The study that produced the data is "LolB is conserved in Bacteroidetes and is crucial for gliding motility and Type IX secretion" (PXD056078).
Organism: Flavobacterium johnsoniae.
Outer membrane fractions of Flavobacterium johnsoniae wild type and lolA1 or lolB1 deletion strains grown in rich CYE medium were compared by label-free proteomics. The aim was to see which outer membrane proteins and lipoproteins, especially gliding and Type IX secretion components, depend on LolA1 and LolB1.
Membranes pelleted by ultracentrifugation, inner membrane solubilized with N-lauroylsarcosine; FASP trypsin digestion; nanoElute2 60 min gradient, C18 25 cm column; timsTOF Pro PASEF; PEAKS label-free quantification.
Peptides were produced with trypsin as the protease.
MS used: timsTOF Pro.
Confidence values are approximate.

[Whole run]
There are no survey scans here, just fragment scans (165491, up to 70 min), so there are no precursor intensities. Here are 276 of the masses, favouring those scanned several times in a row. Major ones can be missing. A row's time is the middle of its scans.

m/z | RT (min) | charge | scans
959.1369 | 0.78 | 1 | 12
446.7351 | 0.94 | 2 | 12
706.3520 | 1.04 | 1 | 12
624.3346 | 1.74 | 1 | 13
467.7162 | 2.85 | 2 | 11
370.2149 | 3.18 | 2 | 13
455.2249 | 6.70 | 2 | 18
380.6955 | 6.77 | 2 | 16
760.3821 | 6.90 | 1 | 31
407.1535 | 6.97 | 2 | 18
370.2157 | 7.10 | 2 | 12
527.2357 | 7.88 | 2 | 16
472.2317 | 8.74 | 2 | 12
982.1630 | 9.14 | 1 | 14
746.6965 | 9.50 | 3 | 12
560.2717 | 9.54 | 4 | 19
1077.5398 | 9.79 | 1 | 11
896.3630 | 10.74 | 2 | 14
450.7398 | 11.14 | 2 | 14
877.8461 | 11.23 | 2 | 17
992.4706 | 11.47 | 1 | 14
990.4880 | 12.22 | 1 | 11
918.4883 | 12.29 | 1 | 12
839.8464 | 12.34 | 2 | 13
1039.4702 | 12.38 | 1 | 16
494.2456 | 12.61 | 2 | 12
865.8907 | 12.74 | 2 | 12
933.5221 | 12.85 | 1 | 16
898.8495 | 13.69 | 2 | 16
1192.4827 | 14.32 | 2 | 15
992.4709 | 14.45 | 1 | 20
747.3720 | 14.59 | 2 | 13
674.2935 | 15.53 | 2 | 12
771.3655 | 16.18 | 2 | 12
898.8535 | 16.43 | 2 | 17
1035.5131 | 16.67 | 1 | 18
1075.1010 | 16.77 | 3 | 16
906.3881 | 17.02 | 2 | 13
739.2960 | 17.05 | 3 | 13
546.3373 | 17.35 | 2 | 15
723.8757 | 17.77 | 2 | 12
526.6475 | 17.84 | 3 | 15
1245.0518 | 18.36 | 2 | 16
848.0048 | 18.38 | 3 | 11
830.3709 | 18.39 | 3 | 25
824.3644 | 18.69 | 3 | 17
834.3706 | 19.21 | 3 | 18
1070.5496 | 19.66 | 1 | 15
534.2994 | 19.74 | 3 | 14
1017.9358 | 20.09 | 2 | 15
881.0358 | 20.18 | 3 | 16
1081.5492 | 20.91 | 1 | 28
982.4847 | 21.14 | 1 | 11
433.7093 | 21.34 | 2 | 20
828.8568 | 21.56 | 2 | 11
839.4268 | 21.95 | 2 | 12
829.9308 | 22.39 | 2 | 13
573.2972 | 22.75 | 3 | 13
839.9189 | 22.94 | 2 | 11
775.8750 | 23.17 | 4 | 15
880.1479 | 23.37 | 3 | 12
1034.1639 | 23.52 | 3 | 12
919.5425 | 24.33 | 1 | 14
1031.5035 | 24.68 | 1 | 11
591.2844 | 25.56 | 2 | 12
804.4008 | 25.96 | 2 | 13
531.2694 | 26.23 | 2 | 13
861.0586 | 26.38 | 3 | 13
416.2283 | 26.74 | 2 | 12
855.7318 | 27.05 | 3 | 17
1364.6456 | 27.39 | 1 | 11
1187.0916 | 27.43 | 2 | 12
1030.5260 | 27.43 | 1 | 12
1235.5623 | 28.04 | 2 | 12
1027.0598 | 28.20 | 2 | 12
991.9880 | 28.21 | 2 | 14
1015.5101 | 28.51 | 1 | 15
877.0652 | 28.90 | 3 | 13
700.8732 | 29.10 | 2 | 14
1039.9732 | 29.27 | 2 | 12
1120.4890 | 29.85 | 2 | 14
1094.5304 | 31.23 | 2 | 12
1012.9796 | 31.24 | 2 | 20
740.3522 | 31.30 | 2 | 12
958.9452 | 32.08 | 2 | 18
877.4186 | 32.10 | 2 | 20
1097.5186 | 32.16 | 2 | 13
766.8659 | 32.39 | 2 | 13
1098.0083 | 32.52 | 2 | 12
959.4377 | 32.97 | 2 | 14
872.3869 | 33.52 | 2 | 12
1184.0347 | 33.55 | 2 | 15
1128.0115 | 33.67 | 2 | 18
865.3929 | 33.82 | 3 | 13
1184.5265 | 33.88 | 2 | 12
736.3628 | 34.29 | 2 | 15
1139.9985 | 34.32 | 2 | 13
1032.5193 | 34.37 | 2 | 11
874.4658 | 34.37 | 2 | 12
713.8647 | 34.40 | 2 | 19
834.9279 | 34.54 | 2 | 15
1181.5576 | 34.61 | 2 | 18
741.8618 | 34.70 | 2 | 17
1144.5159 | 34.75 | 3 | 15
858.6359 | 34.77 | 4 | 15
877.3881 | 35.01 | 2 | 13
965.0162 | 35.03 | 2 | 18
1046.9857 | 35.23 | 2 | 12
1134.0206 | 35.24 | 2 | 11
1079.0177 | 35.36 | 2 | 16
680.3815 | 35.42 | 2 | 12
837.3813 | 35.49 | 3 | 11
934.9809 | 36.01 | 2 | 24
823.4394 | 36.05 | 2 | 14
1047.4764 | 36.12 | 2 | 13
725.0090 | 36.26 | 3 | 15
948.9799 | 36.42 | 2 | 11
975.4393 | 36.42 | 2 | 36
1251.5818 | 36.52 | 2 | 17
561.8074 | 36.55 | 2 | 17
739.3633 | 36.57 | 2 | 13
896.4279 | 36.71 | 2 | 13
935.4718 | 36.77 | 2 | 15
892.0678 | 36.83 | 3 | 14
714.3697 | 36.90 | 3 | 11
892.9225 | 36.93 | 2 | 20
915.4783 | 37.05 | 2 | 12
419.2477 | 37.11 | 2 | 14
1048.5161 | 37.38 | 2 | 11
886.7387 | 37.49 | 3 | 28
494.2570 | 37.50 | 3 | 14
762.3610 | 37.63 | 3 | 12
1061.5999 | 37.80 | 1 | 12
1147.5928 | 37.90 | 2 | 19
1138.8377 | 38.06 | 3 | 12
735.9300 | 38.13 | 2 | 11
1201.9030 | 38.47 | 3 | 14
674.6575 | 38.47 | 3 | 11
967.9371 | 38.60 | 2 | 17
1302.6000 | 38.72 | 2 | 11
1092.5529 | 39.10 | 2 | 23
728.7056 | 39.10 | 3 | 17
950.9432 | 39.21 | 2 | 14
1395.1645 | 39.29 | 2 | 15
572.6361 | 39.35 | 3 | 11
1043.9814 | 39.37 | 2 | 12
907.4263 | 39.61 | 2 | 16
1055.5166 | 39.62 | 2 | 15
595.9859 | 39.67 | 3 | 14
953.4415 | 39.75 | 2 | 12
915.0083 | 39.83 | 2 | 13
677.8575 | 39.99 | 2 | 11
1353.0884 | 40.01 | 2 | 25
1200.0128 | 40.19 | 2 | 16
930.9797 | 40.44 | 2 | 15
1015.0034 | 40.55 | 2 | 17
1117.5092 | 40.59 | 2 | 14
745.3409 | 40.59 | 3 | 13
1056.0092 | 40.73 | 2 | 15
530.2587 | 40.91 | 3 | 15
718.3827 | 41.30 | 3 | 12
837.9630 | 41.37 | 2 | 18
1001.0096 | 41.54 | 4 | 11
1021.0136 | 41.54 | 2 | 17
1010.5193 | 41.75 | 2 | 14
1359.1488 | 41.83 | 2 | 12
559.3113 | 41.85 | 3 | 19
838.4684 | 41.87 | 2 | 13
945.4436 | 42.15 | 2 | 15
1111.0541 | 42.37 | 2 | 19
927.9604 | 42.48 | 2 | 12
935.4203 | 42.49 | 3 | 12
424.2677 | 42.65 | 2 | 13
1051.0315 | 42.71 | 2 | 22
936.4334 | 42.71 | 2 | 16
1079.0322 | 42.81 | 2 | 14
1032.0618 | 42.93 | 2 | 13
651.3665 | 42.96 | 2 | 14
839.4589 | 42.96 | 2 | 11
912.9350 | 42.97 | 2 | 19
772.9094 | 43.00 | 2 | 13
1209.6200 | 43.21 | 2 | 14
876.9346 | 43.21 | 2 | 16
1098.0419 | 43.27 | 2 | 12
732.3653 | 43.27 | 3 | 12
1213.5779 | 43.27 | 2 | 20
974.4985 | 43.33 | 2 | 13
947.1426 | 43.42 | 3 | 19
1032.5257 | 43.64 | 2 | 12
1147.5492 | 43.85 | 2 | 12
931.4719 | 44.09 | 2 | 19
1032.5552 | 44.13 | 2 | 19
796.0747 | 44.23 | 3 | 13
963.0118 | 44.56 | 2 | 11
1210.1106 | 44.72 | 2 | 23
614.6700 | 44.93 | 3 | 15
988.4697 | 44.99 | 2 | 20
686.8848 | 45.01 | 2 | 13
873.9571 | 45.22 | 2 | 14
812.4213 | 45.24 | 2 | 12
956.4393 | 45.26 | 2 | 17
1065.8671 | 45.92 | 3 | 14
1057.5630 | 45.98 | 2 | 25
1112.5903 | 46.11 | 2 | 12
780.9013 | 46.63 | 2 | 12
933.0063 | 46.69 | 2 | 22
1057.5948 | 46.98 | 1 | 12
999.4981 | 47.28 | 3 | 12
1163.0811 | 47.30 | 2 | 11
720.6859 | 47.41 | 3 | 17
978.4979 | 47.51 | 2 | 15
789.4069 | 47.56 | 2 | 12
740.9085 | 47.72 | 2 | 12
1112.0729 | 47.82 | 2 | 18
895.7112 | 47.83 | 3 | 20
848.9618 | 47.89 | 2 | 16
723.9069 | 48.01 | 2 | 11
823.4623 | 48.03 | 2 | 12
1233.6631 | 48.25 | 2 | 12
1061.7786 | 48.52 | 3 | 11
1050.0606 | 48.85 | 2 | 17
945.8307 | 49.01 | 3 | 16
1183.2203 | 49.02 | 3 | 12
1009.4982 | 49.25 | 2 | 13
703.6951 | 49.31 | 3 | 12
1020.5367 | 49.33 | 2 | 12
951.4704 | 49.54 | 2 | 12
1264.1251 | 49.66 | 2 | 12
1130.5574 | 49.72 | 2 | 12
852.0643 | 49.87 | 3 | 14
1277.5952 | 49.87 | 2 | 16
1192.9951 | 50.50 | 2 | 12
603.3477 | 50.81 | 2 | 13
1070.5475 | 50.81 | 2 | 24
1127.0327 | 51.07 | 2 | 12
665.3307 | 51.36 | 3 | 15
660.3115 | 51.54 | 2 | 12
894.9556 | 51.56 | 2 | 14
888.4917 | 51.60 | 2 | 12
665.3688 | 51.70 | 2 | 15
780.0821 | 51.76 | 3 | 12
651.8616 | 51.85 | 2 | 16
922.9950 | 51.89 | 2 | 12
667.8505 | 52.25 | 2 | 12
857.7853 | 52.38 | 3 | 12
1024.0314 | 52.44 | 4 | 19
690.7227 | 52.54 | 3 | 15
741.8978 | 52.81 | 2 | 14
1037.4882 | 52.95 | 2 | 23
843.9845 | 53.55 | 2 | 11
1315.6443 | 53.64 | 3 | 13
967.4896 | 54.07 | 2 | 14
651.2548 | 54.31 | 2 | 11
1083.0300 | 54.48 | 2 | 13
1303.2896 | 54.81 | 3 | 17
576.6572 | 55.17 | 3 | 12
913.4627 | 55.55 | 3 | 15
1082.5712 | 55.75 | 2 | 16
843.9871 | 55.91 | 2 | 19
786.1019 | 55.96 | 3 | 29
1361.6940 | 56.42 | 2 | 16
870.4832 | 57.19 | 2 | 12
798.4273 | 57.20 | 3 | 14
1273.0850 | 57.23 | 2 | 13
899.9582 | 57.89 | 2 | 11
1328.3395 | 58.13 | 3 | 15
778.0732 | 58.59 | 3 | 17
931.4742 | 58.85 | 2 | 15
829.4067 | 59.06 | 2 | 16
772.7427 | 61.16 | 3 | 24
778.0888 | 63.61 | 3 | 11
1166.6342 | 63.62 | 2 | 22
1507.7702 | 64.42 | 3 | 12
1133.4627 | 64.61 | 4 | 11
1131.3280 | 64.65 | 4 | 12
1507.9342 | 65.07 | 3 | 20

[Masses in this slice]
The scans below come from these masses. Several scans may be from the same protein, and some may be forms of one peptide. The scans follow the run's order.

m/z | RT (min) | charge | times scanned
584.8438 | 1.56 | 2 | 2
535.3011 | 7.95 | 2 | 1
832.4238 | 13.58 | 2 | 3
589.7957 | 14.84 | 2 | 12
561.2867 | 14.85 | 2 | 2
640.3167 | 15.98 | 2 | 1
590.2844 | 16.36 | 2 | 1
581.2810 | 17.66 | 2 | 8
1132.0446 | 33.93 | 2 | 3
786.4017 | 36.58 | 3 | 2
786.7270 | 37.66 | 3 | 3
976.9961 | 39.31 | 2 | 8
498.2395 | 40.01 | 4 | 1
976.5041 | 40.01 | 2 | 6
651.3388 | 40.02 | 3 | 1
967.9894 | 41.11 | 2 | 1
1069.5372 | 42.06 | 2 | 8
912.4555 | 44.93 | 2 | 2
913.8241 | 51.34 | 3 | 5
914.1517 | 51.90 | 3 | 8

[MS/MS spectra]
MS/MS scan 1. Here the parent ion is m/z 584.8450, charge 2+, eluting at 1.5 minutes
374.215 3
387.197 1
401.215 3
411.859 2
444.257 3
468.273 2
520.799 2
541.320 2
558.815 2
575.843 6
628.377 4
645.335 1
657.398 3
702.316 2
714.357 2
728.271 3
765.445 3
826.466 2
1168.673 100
Ion assignments: 374.215 b6-H2O++, 387.197 b3, 468.273 b8++, 541.320 y5, 575.843 p-H2O++, 628.377 b5, 765.445 b6, 1168.673 p
First choice: RTEIKHIGSK (0.90)
Protein: OmpA/MotB domain protein (Fjoh_0697, A5FM39)

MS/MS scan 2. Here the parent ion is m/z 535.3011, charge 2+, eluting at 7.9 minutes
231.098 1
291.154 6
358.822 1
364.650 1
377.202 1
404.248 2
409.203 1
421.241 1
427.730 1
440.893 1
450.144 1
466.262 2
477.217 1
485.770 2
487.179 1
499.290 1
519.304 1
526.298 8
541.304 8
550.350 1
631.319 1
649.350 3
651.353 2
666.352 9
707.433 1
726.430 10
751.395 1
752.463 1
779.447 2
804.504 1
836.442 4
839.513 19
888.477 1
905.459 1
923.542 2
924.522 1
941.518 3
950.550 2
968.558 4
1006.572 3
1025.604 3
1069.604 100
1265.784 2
Ion assignments: 231.098 b2, 404.248 y4, 526.298 p-H2O++, 541.304 y5, 666.352 b5, 726.430 y6, 779.447 b6, 839.513 y7, 950.550 y8-H2O, 968.558 y8, 1069.604 p
First choice: TEIK[+57.0215]HIGSK (0.75)
Protein: OmpA/MotB domain protein (Fjoh_0697, A5FM39), if the peptide is right

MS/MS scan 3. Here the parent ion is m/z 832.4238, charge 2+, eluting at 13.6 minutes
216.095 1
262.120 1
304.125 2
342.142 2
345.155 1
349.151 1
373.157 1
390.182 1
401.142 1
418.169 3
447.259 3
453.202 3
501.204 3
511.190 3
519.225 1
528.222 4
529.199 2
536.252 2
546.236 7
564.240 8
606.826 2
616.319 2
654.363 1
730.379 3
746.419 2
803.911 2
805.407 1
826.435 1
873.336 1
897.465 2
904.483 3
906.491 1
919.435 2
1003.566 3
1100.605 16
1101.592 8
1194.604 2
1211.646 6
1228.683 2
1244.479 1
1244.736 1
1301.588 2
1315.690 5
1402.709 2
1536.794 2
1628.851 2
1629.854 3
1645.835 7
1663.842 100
Ion assignments: 262.120 b3, 349.151 b4, 418.169 b5-H2O, 447.259 y5, 546.236 b6-H2O, 564.240 b6, 730.379 y15++, 746.419 y7, 803.911 y16++, 904.483 y9, 1003.566 y10, 1100.605 y11, 1211.646 y12-NH3, 1228.683 y12, 1301.588 b13-NH3, 1315.690 y13, 1402.709 y14, 1663.842 p
First choice: GFGSSQPVASNK[+57.0215]TAAGK (0.70)
Protein: OmpA/MotB domain protein (Fjoh_0697, A5FM39), if the peptide is right

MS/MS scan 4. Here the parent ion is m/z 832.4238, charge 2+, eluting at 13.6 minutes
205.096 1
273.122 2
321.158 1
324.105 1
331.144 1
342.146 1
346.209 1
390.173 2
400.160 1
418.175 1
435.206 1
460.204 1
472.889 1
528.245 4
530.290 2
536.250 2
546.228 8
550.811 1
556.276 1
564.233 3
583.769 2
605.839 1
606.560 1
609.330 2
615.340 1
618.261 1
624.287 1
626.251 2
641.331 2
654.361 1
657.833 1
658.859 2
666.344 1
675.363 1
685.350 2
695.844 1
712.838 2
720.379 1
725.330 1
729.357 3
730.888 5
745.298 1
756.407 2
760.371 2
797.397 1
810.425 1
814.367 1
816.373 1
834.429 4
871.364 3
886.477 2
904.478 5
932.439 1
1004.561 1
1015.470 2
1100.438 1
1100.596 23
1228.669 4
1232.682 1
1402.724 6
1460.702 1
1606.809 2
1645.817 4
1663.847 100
Ion assignments: 205.096 b2, 331.144 b4-H2O, 346.209 y4, 418.175 b5-H2O, 546.228 b6-H2O, 550.811 y11++, 564.233 b6, 605.839 y12-H2O++, 615.340 y6-NH3, 760.371 b8, 814.367 b9-NH3, 886.477 y9-H2O, 904.478 y9, 1100.596 y11, 1228.669 y12, 1402.724 y14, 1460.702 b15, 1606.809 y16
First choice: GFGSSQPVASNK[+57.0215]TAAGK (0.70)
Protein: OmpA/MotB domain protein (Fjoh_0697, A5FM39), if the peptide is right

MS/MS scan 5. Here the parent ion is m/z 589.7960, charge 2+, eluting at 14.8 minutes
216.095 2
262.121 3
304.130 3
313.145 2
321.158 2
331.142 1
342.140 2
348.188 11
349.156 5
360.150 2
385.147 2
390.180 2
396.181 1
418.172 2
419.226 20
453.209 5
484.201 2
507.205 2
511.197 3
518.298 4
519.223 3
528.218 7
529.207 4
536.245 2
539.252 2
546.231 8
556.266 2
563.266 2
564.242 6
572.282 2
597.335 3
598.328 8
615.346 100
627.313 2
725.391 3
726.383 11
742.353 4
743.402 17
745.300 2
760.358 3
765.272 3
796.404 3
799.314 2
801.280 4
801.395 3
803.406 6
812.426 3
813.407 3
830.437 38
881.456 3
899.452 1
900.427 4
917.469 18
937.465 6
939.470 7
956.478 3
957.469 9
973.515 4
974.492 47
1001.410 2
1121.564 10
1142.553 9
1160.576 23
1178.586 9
Ion assignments: 262.121 b3, 331.142 b4-H2O, 348.188 y3, 360.150 internal GSSQ, 418.172 b5-H2O, 419.226 y4, 518.298 y5, 536.245 a6, 546.231 b6-H2O, 564.242 b6, 597.335 y6-H2O, 615.346 y6, 725.391 y7-H2O, 726.383 y7-NH3, 742.353 b8-H2O, 743.402 y7, 760.358 b8, 812.426 y8-H2O, 813.407 y8-NH3, 830.437 y8, 899.452 y9-H2O, 900.427 b10-H2O, 917.469 y9, 956.478 y10-H2O, 957.469 y10-NH3, 974.492 y10, 1121.564 y11, 1178.586 p
First choice: GFGSSQPVASNK (0.99)
Protein: OmpA/MotB domain protein (Fjoh_0697, A5FM39)

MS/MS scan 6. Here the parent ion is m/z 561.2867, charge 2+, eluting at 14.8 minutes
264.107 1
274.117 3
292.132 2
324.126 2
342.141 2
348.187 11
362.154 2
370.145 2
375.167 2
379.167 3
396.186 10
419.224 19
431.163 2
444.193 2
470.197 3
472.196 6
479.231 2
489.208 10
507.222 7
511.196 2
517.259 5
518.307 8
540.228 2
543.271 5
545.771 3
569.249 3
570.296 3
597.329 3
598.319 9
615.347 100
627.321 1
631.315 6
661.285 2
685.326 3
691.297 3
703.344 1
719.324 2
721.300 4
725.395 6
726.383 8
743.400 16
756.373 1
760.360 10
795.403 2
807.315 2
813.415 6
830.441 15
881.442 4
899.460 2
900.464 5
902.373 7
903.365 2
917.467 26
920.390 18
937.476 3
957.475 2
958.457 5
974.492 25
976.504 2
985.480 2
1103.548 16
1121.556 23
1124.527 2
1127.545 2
Compared with scan 5, this peptide measures about 57.02 Da lighter. The peaks in common include scan 5's y3, y4, y6, y7, y8, y9 and y10. Moved by the same mass: scan 5's b6 to 507.222 (b5 here), b8 to 703.344 (b7 here).
Ion assignments: 274.117 b3-H2O, 292.132 b3, 348.187 y3, 379.167 b4, 419.224 y4, 479.231 y10-NH3++, 489.208 b5-H2O, 507.222 b5, 597.329 y6-H2O, 598.319 y6-NH3, 615.347 y6, 685.326 b7-H2O, 703.344 b7, 725.395 y7-H2O, 726.383 y7-NH3, 743.400 y7, 756.373 b8-H2O, 813.415 y8-NH3, 830.441 y8, 899.460 y9-H2O, 917.467 y9, 957.475 y10-NH3, 974.492 y10, 1121.556 p
First choice: FGSSQPVASNK (0.99)
Protein: OmpA/MotB domain protein (Fjoh_0697, A5FM39)

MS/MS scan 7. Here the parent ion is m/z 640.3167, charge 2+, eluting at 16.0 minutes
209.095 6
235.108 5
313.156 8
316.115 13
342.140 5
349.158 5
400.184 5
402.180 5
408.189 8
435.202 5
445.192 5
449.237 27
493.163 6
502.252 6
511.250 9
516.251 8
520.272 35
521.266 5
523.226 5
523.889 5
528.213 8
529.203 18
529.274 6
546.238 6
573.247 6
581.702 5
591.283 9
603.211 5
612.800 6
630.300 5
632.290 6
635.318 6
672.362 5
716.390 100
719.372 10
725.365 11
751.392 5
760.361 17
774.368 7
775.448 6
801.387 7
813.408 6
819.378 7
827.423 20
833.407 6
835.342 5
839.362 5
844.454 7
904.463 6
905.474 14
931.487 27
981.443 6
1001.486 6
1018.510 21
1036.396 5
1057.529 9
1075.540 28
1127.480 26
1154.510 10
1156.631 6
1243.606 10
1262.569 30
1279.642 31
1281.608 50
Compared with scan 5, this peptide measures about 101.04 Da heavier. The peaks in common include scan 5's b8. Shifted by that mass: that scan's y3 to 449.237 (y4 here), y4 to 520.272 (y5 here), y6 to 716.390 (y7 here), y7 to 844.454 (y8 here), y8 to 931.487 (y9 here).
Ion assignments: 400.184 internal SSQP, 449.237 y4, 520.272 y5, 529.274 y11-H2O++, 546.238 b6-H2O, 716.390 y7, 760.361 b8, 827.423 y8-NH3, 844.454 y8, 931.487 y9, 1001.486 y10-NH3, 1018.510 y10, 1057.529 y11-H2O, 1075.540 y11
First choice: GFGSSQPVASNKT (0.99)
Protein: OmpA/MotB domain protein (Fjoh_0697, A5FM39)

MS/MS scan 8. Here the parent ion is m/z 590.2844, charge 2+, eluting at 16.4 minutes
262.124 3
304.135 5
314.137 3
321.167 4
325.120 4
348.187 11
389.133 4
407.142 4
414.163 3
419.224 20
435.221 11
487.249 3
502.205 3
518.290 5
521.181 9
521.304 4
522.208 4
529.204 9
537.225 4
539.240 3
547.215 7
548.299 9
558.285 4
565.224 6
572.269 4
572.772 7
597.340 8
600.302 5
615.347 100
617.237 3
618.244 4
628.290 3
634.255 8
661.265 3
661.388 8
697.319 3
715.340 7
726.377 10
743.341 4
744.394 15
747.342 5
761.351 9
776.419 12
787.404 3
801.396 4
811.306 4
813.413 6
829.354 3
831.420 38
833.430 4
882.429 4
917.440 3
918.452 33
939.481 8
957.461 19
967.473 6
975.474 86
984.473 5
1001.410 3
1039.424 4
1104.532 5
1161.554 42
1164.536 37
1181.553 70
Relative to scan 5, this peptide measures about 0.98 Da heavier. The peaks in common include that scan's y3, y4, y5 and y6. Moved by the same mass: that scan's b6 to 565.224, b8 to 761.351, y7 to 744.394, y8 to 831.420, y9 to 918.452.
Ion assignments: 314.137 internal SQ[+0.9840]P, 348.187 y3, 419.224 y4, 518.290 y5, 547.215 b6-H2O, 565.224 b6, 597.340 y6-H2O, 615.347 y6, 726.377 y7-H2O, 743.341 b8-H2O, 744.394 y7, 761.351 b8, 813.413 y8-H2O, 831.420 y8, 918.452 y9, 957.461 y10-H2O, 975.474 y10, 1104.532 y11-H2O
First choice: GFGSSQ[+0.9840]PVASNK (0.99)
Protein: OmpA/MotB domain protein (Fjoh_0697, A5FM39)

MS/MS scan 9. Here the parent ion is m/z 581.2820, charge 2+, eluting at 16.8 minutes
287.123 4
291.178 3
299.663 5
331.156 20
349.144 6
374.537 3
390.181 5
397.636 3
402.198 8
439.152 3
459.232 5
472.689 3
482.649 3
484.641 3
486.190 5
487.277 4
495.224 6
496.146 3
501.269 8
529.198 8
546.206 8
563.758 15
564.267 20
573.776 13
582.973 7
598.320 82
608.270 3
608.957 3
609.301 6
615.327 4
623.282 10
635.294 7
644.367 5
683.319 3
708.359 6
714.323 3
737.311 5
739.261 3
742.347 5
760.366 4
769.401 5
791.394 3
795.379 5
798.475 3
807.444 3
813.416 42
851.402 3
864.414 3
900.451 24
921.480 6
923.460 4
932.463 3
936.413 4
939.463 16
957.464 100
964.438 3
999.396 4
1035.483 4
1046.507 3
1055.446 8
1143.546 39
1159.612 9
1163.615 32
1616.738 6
Compared with scan 5, the neutral mass is about 17.03 Da lighter. The peaks in common include that scan's b8. Shifted by that mass: scan 5's y3 to 331.156, y4 to 402.198, y5 to 501.269, y6 to 598.320, y8 to 813.416.
Ion assignments: 299.663 y6++, 331.156 y3, 349.144 b4, 402.198 y4, 501.269 y5, 598.320 y6, 708.359 y7-H2O, 742.347 b8-H2O, 760.366 b8, 813.416 y8, 900.451 y9, 939.463 y10-H2O, 957.464 y10
First choice: GFGSSQPVASN[-17.0265]K (0.70)
Protein: OmpA/MotB domain protein (Fjoh_0697, A5FM39), if the peptide is right

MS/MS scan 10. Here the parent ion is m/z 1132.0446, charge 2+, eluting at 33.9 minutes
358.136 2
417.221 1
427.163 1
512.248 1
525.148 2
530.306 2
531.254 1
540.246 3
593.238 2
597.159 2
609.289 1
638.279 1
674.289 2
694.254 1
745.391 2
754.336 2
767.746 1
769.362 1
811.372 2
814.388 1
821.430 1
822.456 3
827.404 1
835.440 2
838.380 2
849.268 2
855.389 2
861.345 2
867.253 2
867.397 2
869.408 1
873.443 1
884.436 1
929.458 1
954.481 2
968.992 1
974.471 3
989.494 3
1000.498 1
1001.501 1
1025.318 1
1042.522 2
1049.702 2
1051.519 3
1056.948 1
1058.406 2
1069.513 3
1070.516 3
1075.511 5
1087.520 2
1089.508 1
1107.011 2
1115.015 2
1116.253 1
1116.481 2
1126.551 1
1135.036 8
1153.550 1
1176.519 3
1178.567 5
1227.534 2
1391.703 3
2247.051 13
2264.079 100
Ion assignments: 358.136 b3, 417.221 y3, 427.163 b4-H2O, 530.306 y4, 540.246 b5-H2O, 745.391 y6, 855.389 b8-H2O, 873.443 y7, 1069.513 b10-H2O, 1070.516 b10-NH3, 1075.511 y9, 1087.520 b10
First choice: NDQSLDSITITSDQNTLNQR (0.90)
Protein: LVIVD repeat protein (Fjoh_2960, A5FFN4)

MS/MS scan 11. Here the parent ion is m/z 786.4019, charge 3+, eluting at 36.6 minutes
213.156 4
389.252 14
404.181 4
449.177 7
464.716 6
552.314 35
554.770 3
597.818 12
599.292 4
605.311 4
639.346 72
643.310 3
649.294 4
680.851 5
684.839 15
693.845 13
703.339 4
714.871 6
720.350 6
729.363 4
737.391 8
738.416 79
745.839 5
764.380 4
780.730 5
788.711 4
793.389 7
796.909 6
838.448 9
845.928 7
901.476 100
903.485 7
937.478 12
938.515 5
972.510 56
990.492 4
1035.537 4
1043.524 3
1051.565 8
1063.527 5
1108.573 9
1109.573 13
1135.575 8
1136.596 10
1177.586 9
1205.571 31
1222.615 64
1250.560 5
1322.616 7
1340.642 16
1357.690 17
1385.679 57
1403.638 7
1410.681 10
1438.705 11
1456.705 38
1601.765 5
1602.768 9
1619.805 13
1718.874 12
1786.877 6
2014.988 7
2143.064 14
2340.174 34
Ion assignments: 389.252 y3, 449.177 internal NGNY, 552.314 y4, 639.346 y5, 684.839 b13-NH3++, 720.350 b14-NH3++, 737.391 b7, 738.416 y6, 780.730 p-NH3+++, 838.448 b8, 901.476 y7, 972.510 y8, 1051.565 b10, 1063.527 y19-NH3++, 1108.573 b11, 1135.575 y9, 1205.571 b12-NH3, 1222.615 b12, 1357.690 a13, 1385.679 b13, 1403.638 y12-NH3, 1438.705 b14-H2O, 1456.705 b14, 1601.765 b15-H2O, 1602.768 b15-NH3, 1619.805 b15, 1718.874 b16, 2014.988 y18, 2143.064 y19
First choice: TLQASHVTVNGNYAYVSYITR (0.99)
Protein: LVIVD repeat protein (Fjoh_2960, A5FFN4)

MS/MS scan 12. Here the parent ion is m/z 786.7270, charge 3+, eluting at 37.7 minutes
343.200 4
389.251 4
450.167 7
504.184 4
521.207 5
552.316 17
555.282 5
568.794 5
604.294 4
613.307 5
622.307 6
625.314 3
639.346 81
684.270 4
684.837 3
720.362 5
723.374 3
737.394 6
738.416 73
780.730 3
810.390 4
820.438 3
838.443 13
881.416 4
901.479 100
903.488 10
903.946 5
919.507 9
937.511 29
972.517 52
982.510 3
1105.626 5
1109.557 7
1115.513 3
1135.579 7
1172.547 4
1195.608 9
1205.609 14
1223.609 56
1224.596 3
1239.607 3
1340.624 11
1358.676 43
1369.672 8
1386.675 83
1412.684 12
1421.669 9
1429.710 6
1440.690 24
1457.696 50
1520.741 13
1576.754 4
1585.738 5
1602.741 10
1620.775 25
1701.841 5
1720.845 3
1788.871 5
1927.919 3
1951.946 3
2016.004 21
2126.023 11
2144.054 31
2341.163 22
Relative to scan 11, the neutral mass is about 0.98 Da heavier. Shared peaks include that scan's b8, y3, y4, y5, y6, y7, y8 and y9. Moved by the same mass: that scan's b11 to 1109.557, b12 to 1223.609, b13 to 1386.675, b14 to 1457.696, b15 to 1620.775.
Ion assignments: 343.200 b3, 389.251 y3, 552.316 y4, 555.282 b11++, 625.314 y10++, 639.346 y5, 684.837 b13-H2O++, 720.362 b7-NH3, 737.394 b7, 738.416 y6, 780.730 p-H2O+++, 820.438 b8-H2O, 838.443 b8, 901.479 y7, 903.946 b17++, 919.507 b9-H2O, 937.511 b9, 972.517 y8, 1109.557 b11, 1135.579 y9, 1195.608 a12, 1223.609 b12, 1358.676 a13, 1386.675 b13, 1421.669 y12, 1429.710 a14, 1440.690 b14-NH3, 1457.696 b14, 1520.741 y13, 1602.741 b15-H2O, 1620.775 b15, 1701.841 b16-H2O, 1720.845 y15, 1788.871 b17-H2O, 1927.919 y17-NH3, 1951.946 b18-H2O, 2016.004 y18, 2126.023 y19-H2O, 2144.054 y19
First choice: TLQASHVTVN[+0.9840]GNYAYVSYITR (0.95)
Protein: LVIVD repeat protein (Fjoh_2960, A5FFN4)

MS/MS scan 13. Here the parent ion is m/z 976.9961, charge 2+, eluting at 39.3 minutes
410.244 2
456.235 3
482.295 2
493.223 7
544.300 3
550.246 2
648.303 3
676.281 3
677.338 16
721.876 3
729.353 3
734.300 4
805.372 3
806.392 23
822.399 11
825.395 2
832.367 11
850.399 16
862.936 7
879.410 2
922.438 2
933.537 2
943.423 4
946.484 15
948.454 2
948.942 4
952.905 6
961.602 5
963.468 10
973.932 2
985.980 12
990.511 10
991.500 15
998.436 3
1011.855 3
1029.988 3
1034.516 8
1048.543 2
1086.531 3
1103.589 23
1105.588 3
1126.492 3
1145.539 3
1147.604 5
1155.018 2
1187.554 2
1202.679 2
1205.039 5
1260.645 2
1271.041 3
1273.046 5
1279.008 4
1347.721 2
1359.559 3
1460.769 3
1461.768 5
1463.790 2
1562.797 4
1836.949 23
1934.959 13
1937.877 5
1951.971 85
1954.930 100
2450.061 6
Ion assignments: 493.223 b4, 544.300 y6-H2O, 676.281 b6-H2O, 677.338 y7, 721.876 y15-H2O++, 734.300 b7-NH3, 806.392 y8, 822.399 a8, 832.367 b8-H2O, 850.399 b8, 862.936 y17++, 963.468 b9, 990.511 y10, 1034.516 b10, 1103.589 y11, 1147.604 b11, 1202.679 y12, 1460.769 y15, 1461.768 y15 13C
First choice: LDYTNSGVIAIEN[+0.9840]GSLTGK (0.60)
Protein: LVIVD repeat protein (Fjoh_2960, A5FFN4), if the peptide is right

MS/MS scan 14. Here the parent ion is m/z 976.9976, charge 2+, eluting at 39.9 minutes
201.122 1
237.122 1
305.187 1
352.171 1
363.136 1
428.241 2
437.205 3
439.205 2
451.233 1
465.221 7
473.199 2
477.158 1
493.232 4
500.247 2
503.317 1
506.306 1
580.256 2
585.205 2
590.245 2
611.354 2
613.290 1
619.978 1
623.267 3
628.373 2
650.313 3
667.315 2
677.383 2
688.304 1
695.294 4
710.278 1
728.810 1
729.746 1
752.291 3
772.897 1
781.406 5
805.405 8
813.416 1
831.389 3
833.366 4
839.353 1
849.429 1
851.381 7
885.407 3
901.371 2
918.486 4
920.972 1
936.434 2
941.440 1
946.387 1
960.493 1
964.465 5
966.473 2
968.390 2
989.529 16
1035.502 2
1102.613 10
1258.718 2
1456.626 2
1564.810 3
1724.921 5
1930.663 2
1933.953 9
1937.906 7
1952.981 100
Ion assignments: 201.122 a2, 305.187 y3, 451.233 y9-NH3++, 493.232 b4, 590.245 b5-H2O, 695.294 b6, 772.897 y16-NH3++, 781.406 y16++, 805.405 y8, 833.366 b8-H2O, 851.381 b8, 918.486 y9, 964.465 b9, 989.529 y10, 1035.502 b10, 1102.613 y11, 1258.718 y13, 1952.981 p
First choice: LDYTN[+0.9840]SGVIAIENGSLTGK (0.90)
Protein: LVIVD repeat protein (Fjoh_2960, A5FFN4)

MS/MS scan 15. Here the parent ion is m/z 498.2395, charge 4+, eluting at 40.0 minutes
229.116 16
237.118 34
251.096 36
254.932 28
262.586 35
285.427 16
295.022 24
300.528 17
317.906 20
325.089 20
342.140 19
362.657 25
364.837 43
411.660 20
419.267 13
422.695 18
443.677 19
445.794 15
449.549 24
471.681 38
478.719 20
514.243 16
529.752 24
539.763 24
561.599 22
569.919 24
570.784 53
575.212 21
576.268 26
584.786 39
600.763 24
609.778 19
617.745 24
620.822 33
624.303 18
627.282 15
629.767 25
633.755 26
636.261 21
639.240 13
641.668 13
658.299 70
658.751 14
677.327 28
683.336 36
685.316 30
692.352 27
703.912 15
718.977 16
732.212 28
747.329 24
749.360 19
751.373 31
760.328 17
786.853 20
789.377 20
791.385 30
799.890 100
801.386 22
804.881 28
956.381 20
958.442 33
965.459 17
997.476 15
Ion assignments: none
First choice: unknown

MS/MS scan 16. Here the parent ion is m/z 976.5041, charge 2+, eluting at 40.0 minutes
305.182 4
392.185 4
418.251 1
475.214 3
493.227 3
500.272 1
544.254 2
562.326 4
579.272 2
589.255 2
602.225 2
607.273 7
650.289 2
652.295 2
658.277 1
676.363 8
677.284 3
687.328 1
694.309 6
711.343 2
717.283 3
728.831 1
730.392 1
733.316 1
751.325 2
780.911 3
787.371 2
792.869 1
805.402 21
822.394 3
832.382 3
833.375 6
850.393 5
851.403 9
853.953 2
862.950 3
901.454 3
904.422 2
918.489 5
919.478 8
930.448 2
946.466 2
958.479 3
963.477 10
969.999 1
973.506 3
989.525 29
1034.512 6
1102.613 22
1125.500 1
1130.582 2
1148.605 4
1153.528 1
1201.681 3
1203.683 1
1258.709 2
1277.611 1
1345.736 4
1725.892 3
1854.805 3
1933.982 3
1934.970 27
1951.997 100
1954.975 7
Relative to scan 14, this peptide measures about 0.99 Da lighter. The peaks in common include scan 14's b4, y3, y8, y9, y10, y11 and y13. Moved by the same mass, divided by the ion's charge: that scan's b6 to 694.309, b8 to 850.393, b9 to 963.477, b10 to 1034.512, y16++ to 780.911.
Ion assignments: 305.182 y3, 392.185 b3, 475.214 b4-H2O, 493.227 b4, 562.326 y6, 589.255 b5-H2O, 607.273 b5, 676.363 y7, 677.284 b6-NH3, 694.309 b6, 730.392 y15++, 733.316 b7-H2O, 751.325 b7, 780.911 y16++, 805.402 y8, 822.394 a8, 832.382 b8-H2O, 833.375 b8-NH3, 850.393 b8, 901.454 y9-NH3, 918.489 y9, 963.477 b9, 989.525 y10, 1034.512 b10, 1102.613 y11, 1130.582 b11-NH3, 1201.681 y12, 1258.709 y13, 1345.736 y14, 1951.997 p
First choice: LDYTNSGVIAIENGSLTGK (0.99)
Protein: LVIVD repeat protein (Fjoh_2960, A5FFN4)

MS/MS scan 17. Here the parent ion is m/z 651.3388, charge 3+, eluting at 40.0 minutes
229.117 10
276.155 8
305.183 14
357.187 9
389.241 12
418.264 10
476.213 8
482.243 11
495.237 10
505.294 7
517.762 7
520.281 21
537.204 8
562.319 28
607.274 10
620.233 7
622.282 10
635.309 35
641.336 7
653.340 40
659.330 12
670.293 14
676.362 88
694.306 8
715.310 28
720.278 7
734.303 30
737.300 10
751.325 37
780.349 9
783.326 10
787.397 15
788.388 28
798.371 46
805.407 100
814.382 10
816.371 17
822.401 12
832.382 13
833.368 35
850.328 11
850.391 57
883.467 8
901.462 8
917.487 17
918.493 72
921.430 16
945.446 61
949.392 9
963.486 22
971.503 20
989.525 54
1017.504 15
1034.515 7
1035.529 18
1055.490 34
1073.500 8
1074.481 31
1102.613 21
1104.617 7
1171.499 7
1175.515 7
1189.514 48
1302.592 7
The same neutral mass as scan 16, in a different charge state and at about the same time. The peaks in common include that scan's b10, y3, y6, y7, y8, y9, y10 and y11.
Ion assignments: 229.117 b2, 305.183 y3, 418.264 y4, 505.294 y5, 562.319 y6, 607.274 b5, 659.330 y7-NH3, 676.362 y7, 694.306 b6, 734.303 b7-NH3, 751.325 b7, 787.397 y8-H2O, 788.388 y8-NH3, 805.407 y8, 822.401 a8, 832.382 b8-H2O, 833.368 b8-NH3, 850.391 b8, 901.462 y9-NH3, 918.493 y9, 963.486 b9, 971.503 y10-H2O, 989.525 y10, 1017.504 b10-NH3, 1034.515 b10, 1102.613 y11
First choice: LDYTNSGVIAIENGSLTGK (0.99)
Protein: LVIVD repeat protein (Fjoh_2960, A5FFN4)
Another precursor seems to contribute: IDQFYDMIEK (2+, m/z 651.31): 276.155 y2, 389.241 y3, 520.281 y4, 635.309 y5, 798.371 y6, 1073.500 y8

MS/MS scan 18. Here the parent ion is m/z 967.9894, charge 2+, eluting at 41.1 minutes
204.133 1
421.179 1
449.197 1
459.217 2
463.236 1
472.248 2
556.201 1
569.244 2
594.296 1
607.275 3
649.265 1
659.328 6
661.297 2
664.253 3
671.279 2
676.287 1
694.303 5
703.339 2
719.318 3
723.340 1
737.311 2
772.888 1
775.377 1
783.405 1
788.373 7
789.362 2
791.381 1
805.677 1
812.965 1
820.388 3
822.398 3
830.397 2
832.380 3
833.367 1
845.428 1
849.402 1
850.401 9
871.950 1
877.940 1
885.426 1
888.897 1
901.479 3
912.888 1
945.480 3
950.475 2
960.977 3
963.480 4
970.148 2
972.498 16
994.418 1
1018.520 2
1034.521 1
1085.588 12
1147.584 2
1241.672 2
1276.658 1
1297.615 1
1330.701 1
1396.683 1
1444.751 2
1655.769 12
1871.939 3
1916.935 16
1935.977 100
Ion assignments: 204.133 y2, 607.275 b5, 659.328 y7, 676.287 b6-H2O, 694.303 b6, 788.373 y8, 822.398 a8, 832.380 b8-H2O, 833.367 b8-NH3, 845.428 y17-NH3++, 850.401 b8, 901.479 y9, 945.480 b9-H2O, 963.480 b9, 972.498 y10, 1034.521 b10, 1085.588 y11, 1147.584 b11, 1241.672 y13, 1276.658 b12
First choice: LDYTNSGVIAIEN[-17.0265]GSLTGK (0.35)
Protein: LVIVD repeat protein (Fjoh_2960, A5FFN4), if the peptide is right

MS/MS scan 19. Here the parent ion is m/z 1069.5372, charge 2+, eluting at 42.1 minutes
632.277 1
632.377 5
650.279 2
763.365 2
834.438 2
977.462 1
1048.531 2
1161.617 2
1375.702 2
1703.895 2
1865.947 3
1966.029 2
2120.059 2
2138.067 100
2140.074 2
Ion assignments: 632.277 b7-H2O, 632.377 y5, 650.279 b7, 763.365 b8, 834.438 y7, 977.462 b10, 1048.531 y9, 1161.617 y10, 1375.702 y12, 1703.895 y16, 1966.029 y18, 2138.067 p
First choice: GDVYSGAIDVIDVSDPYKPK (0.90)
Protein: LVIVD repeat protein (Fjoh_2960, A5FFN4)

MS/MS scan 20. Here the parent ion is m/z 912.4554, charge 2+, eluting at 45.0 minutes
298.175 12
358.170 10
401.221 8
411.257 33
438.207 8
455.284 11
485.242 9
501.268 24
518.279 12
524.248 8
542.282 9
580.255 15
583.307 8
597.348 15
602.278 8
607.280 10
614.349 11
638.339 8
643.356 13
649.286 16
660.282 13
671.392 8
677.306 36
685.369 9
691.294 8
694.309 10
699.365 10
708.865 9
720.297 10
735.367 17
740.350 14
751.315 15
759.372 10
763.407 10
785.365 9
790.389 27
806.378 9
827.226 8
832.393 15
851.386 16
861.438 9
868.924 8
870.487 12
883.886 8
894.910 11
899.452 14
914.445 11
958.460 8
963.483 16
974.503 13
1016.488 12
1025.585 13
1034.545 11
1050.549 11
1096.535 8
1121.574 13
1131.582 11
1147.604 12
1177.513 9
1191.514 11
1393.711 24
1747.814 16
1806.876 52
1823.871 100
Relative to scan 16, this peptide measures about 128.10 Da lighter. The peaks in common include that scan's b5, b6, b7 and b9. Shifted by that mass: that scan's y8 to 677.306 (y7 here), y9 to 790.389 (y8 here), y10 to 861.438 (y9 here), y11 to 974.503 (y10 here).
Ion assignments: 607.280 b5, 660.282 y7-NH3, 677.306 y7, 694.309 b6, 751.315 b7, 790.389 y8, 832.393 b8-H2O, 861.438 y9, 963.483 b9, 974.503 y10, 1016.488 b10-H2O, 1147.604 b11
First choice: LDYTNSGVIAIENGSLTG (0.90)
Protein: LVIVD repeat protein (Fjoh_2960, A5FFN4)

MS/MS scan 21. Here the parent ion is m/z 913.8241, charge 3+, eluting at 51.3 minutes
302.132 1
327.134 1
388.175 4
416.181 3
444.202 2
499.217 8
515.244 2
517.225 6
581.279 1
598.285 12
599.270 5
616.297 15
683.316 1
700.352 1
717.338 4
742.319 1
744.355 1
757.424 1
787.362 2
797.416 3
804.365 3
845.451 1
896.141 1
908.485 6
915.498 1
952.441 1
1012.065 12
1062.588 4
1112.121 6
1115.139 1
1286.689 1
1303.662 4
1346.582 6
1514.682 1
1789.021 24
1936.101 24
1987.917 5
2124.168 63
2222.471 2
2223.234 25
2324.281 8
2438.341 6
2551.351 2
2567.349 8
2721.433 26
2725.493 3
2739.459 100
Ion assignments: 302.132 b3, 416.181 b4, 499.217 b5-H2O, 517.225 b5, 598.285 b6-H2O, 599.270 b6-NH3, 616.297 b6, 700.352 y7, 717.338 b7, 797.416 y8, 804.365 b8, 908.485 y9-NH3, 1012.065 y19++, 1062.588 y20++, 1112.121 y21++, 1789.021 y17, 1936.101 y18, 2124.168 y20, 2223.234 y21, 2324.281 y22, 2438.341 y23, 2567.349 y24, 2739.459 p
First choice: TAENTVTSFPLVQIAEIKPPVDANGK (0.90)
Protein: LVIVD repeat protein (Fjoh_2960, A5FFN4)

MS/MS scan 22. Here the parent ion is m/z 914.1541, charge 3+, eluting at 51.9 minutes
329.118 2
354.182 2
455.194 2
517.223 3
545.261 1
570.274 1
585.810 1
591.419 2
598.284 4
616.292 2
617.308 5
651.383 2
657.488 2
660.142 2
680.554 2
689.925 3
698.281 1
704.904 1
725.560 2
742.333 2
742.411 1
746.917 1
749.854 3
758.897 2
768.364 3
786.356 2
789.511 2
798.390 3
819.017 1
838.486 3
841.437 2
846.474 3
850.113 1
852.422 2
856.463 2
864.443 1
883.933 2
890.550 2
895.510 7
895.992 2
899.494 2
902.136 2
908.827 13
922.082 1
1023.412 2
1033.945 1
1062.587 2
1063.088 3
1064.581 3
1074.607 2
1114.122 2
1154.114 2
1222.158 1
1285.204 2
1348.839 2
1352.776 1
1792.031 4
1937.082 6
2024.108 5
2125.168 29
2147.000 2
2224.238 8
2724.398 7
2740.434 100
Ion assignments: 517.223 b5, 598.284 b6-H2O, 616.292 b6, 786.356 b8-H2O, 798.390 y8, 895.510 y17++, 1063.088 y20++, 1937.082 y18, 2024.108 y19, 2125.168 y20, 2224.238 y21, 2740.434 p
First choice: TAENTVTSFPLVQIAEIKPPVDAN[+0.9840]GK (0.45)
Protein: LVIVD repeat protein (Fjoh_2960, A5FFN4), if the peptide is right

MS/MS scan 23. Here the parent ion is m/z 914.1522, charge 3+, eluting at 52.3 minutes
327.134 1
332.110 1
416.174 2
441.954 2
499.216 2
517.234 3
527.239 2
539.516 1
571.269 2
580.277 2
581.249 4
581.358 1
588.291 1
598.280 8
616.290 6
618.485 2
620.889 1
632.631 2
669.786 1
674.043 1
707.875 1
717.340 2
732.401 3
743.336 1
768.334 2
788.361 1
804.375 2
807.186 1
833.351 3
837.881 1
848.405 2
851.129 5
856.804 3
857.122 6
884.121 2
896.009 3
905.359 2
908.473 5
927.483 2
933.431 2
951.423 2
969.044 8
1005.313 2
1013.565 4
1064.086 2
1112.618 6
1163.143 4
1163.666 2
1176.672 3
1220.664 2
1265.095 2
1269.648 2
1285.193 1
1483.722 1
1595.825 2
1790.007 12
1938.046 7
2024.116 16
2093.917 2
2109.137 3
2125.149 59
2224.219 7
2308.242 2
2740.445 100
Ion assignments: 416.174 b4, 499.216 b5-H2O, 517.234 b5, 598.280 b6-H2O, 616.290 b6, 717.340 b7, 732.401 y14-NH3++, 804.375 b8, 908.473 p-NH3+++, 933.431 b9-H2O, 969.044 y18++, 1112.618 y21++, 1163.143 y22++, 1790.007 y17, 2024.116 y19, 2125.149 y20, 2224.219 y21, 2308.242 y22-NH3, 2740.445 p
First choice: TAENTVTSFPLVQIAEIKPPVDAN[+0.9840]GK (0.40); or TAENTVTSFPLVQ[+0.9840]IAEIKPPVDANGK (0.20)
Too few site-determining ions to place the modification firmly.
Protein: LVIVD repeat protein (Fjoh_2960, A5FFN4), if the peptide is right

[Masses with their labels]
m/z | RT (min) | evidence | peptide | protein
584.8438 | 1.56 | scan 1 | RTEIKHIGSK | OmpA/MotB domain protein (A5FM39)
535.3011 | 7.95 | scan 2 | TEIK[+57.0215]HIGSK (uncertain) | OmpA/MotB domain protein (A5FM39), if the peptide is right
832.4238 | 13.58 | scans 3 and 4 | GFGSSQPVASNK[+57.0215]TAAGK (uncertain) | OmpA/MotB domain protein (A5FM39), if the peptide is right
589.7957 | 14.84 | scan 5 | GFGSSQPVASNK | OmpA/MotB domain protein (A5FM39)
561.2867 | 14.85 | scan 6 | FGSSQPVASNK | OmpA/MotB domain protein (A5FM39)
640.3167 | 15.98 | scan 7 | GFGSSQPVASNKT | OmpA/MotB domain protein (A5FM39)
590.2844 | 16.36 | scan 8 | GFGSSQ[+0.9840]PVASNK | OmpA/MotB domain protein (A5FM39)
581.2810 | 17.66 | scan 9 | GFGSSQPVASN[-17.0265]K (uncertain) | OmpA/MotB domain protein (A5FM39), if the peptide is right
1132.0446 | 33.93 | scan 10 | NDQSLDSITITSDQNTLNQR | LVIVD repeat protein (A5FFN4)
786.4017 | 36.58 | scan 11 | TLQASHVTVNGNYAYVSYITR | LVIVD repeat protein (A5FFN4)
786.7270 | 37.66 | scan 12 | TLQASHVTVN[+0.9840]GNYAYVSYITR | LVIVD repeat protein (A5FFN4)
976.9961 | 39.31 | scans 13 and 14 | LDYTN[+0.9840]SGVIAIENGSLTGK | LVIVD repeat protein (A5FFN4)
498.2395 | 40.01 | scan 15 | unknown | -
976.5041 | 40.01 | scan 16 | LDYTNSGVIAIENGSLTGK | LVIVD repeat protein (A5FFN4)
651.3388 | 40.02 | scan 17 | LDYTNSGVIAIENGSLTGK | LVIVD repeat protein (A5FFN4)
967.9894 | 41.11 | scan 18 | LDYTNSGVIAIEN[-17.0265]GSLTGK (only a guess) | LVIVD repeat protein (A5FFN4), if the peptide is right
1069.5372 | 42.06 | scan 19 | GDVYSGAIDVIDVSDPYKPK | LVIVD repeat protein (A5FFN4)
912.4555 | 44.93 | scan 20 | LDYTNSGVIAIENGSLTG | LVIVD repeat protein (A5FFN4)
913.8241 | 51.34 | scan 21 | TAENTVTSFPLVQIAEIKPPVDANGK | LVIVD repeat protein (A5FFN4)
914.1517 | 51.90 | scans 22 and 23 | TAENTVTSFPLVQIAEIKPPVDAN[+0.9840]GK (only a guess) | LVIVD repeat protein (A5FFN4), if the peptide is right

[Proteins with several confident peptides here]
- Scans 1, 5, 6, 7 and 8: 4 peptides of OmpA/MotB domain protein (Fjoh_0697, A5FM39). These scans cover residues 452-464 and 473-482 of its 487 residues. Scans 2, 3, 4 and 9 may belong here too.
- Scans 10, 11, 12, 14, 16, 17, 19, 20 and 21: 6 peptides of LVIVD repeat protein (Fjoh_2960, A5FFN4). These scans cover residues 27-132 of its 540 residues. Scans 13, 18, 22 and 23 may belong here too.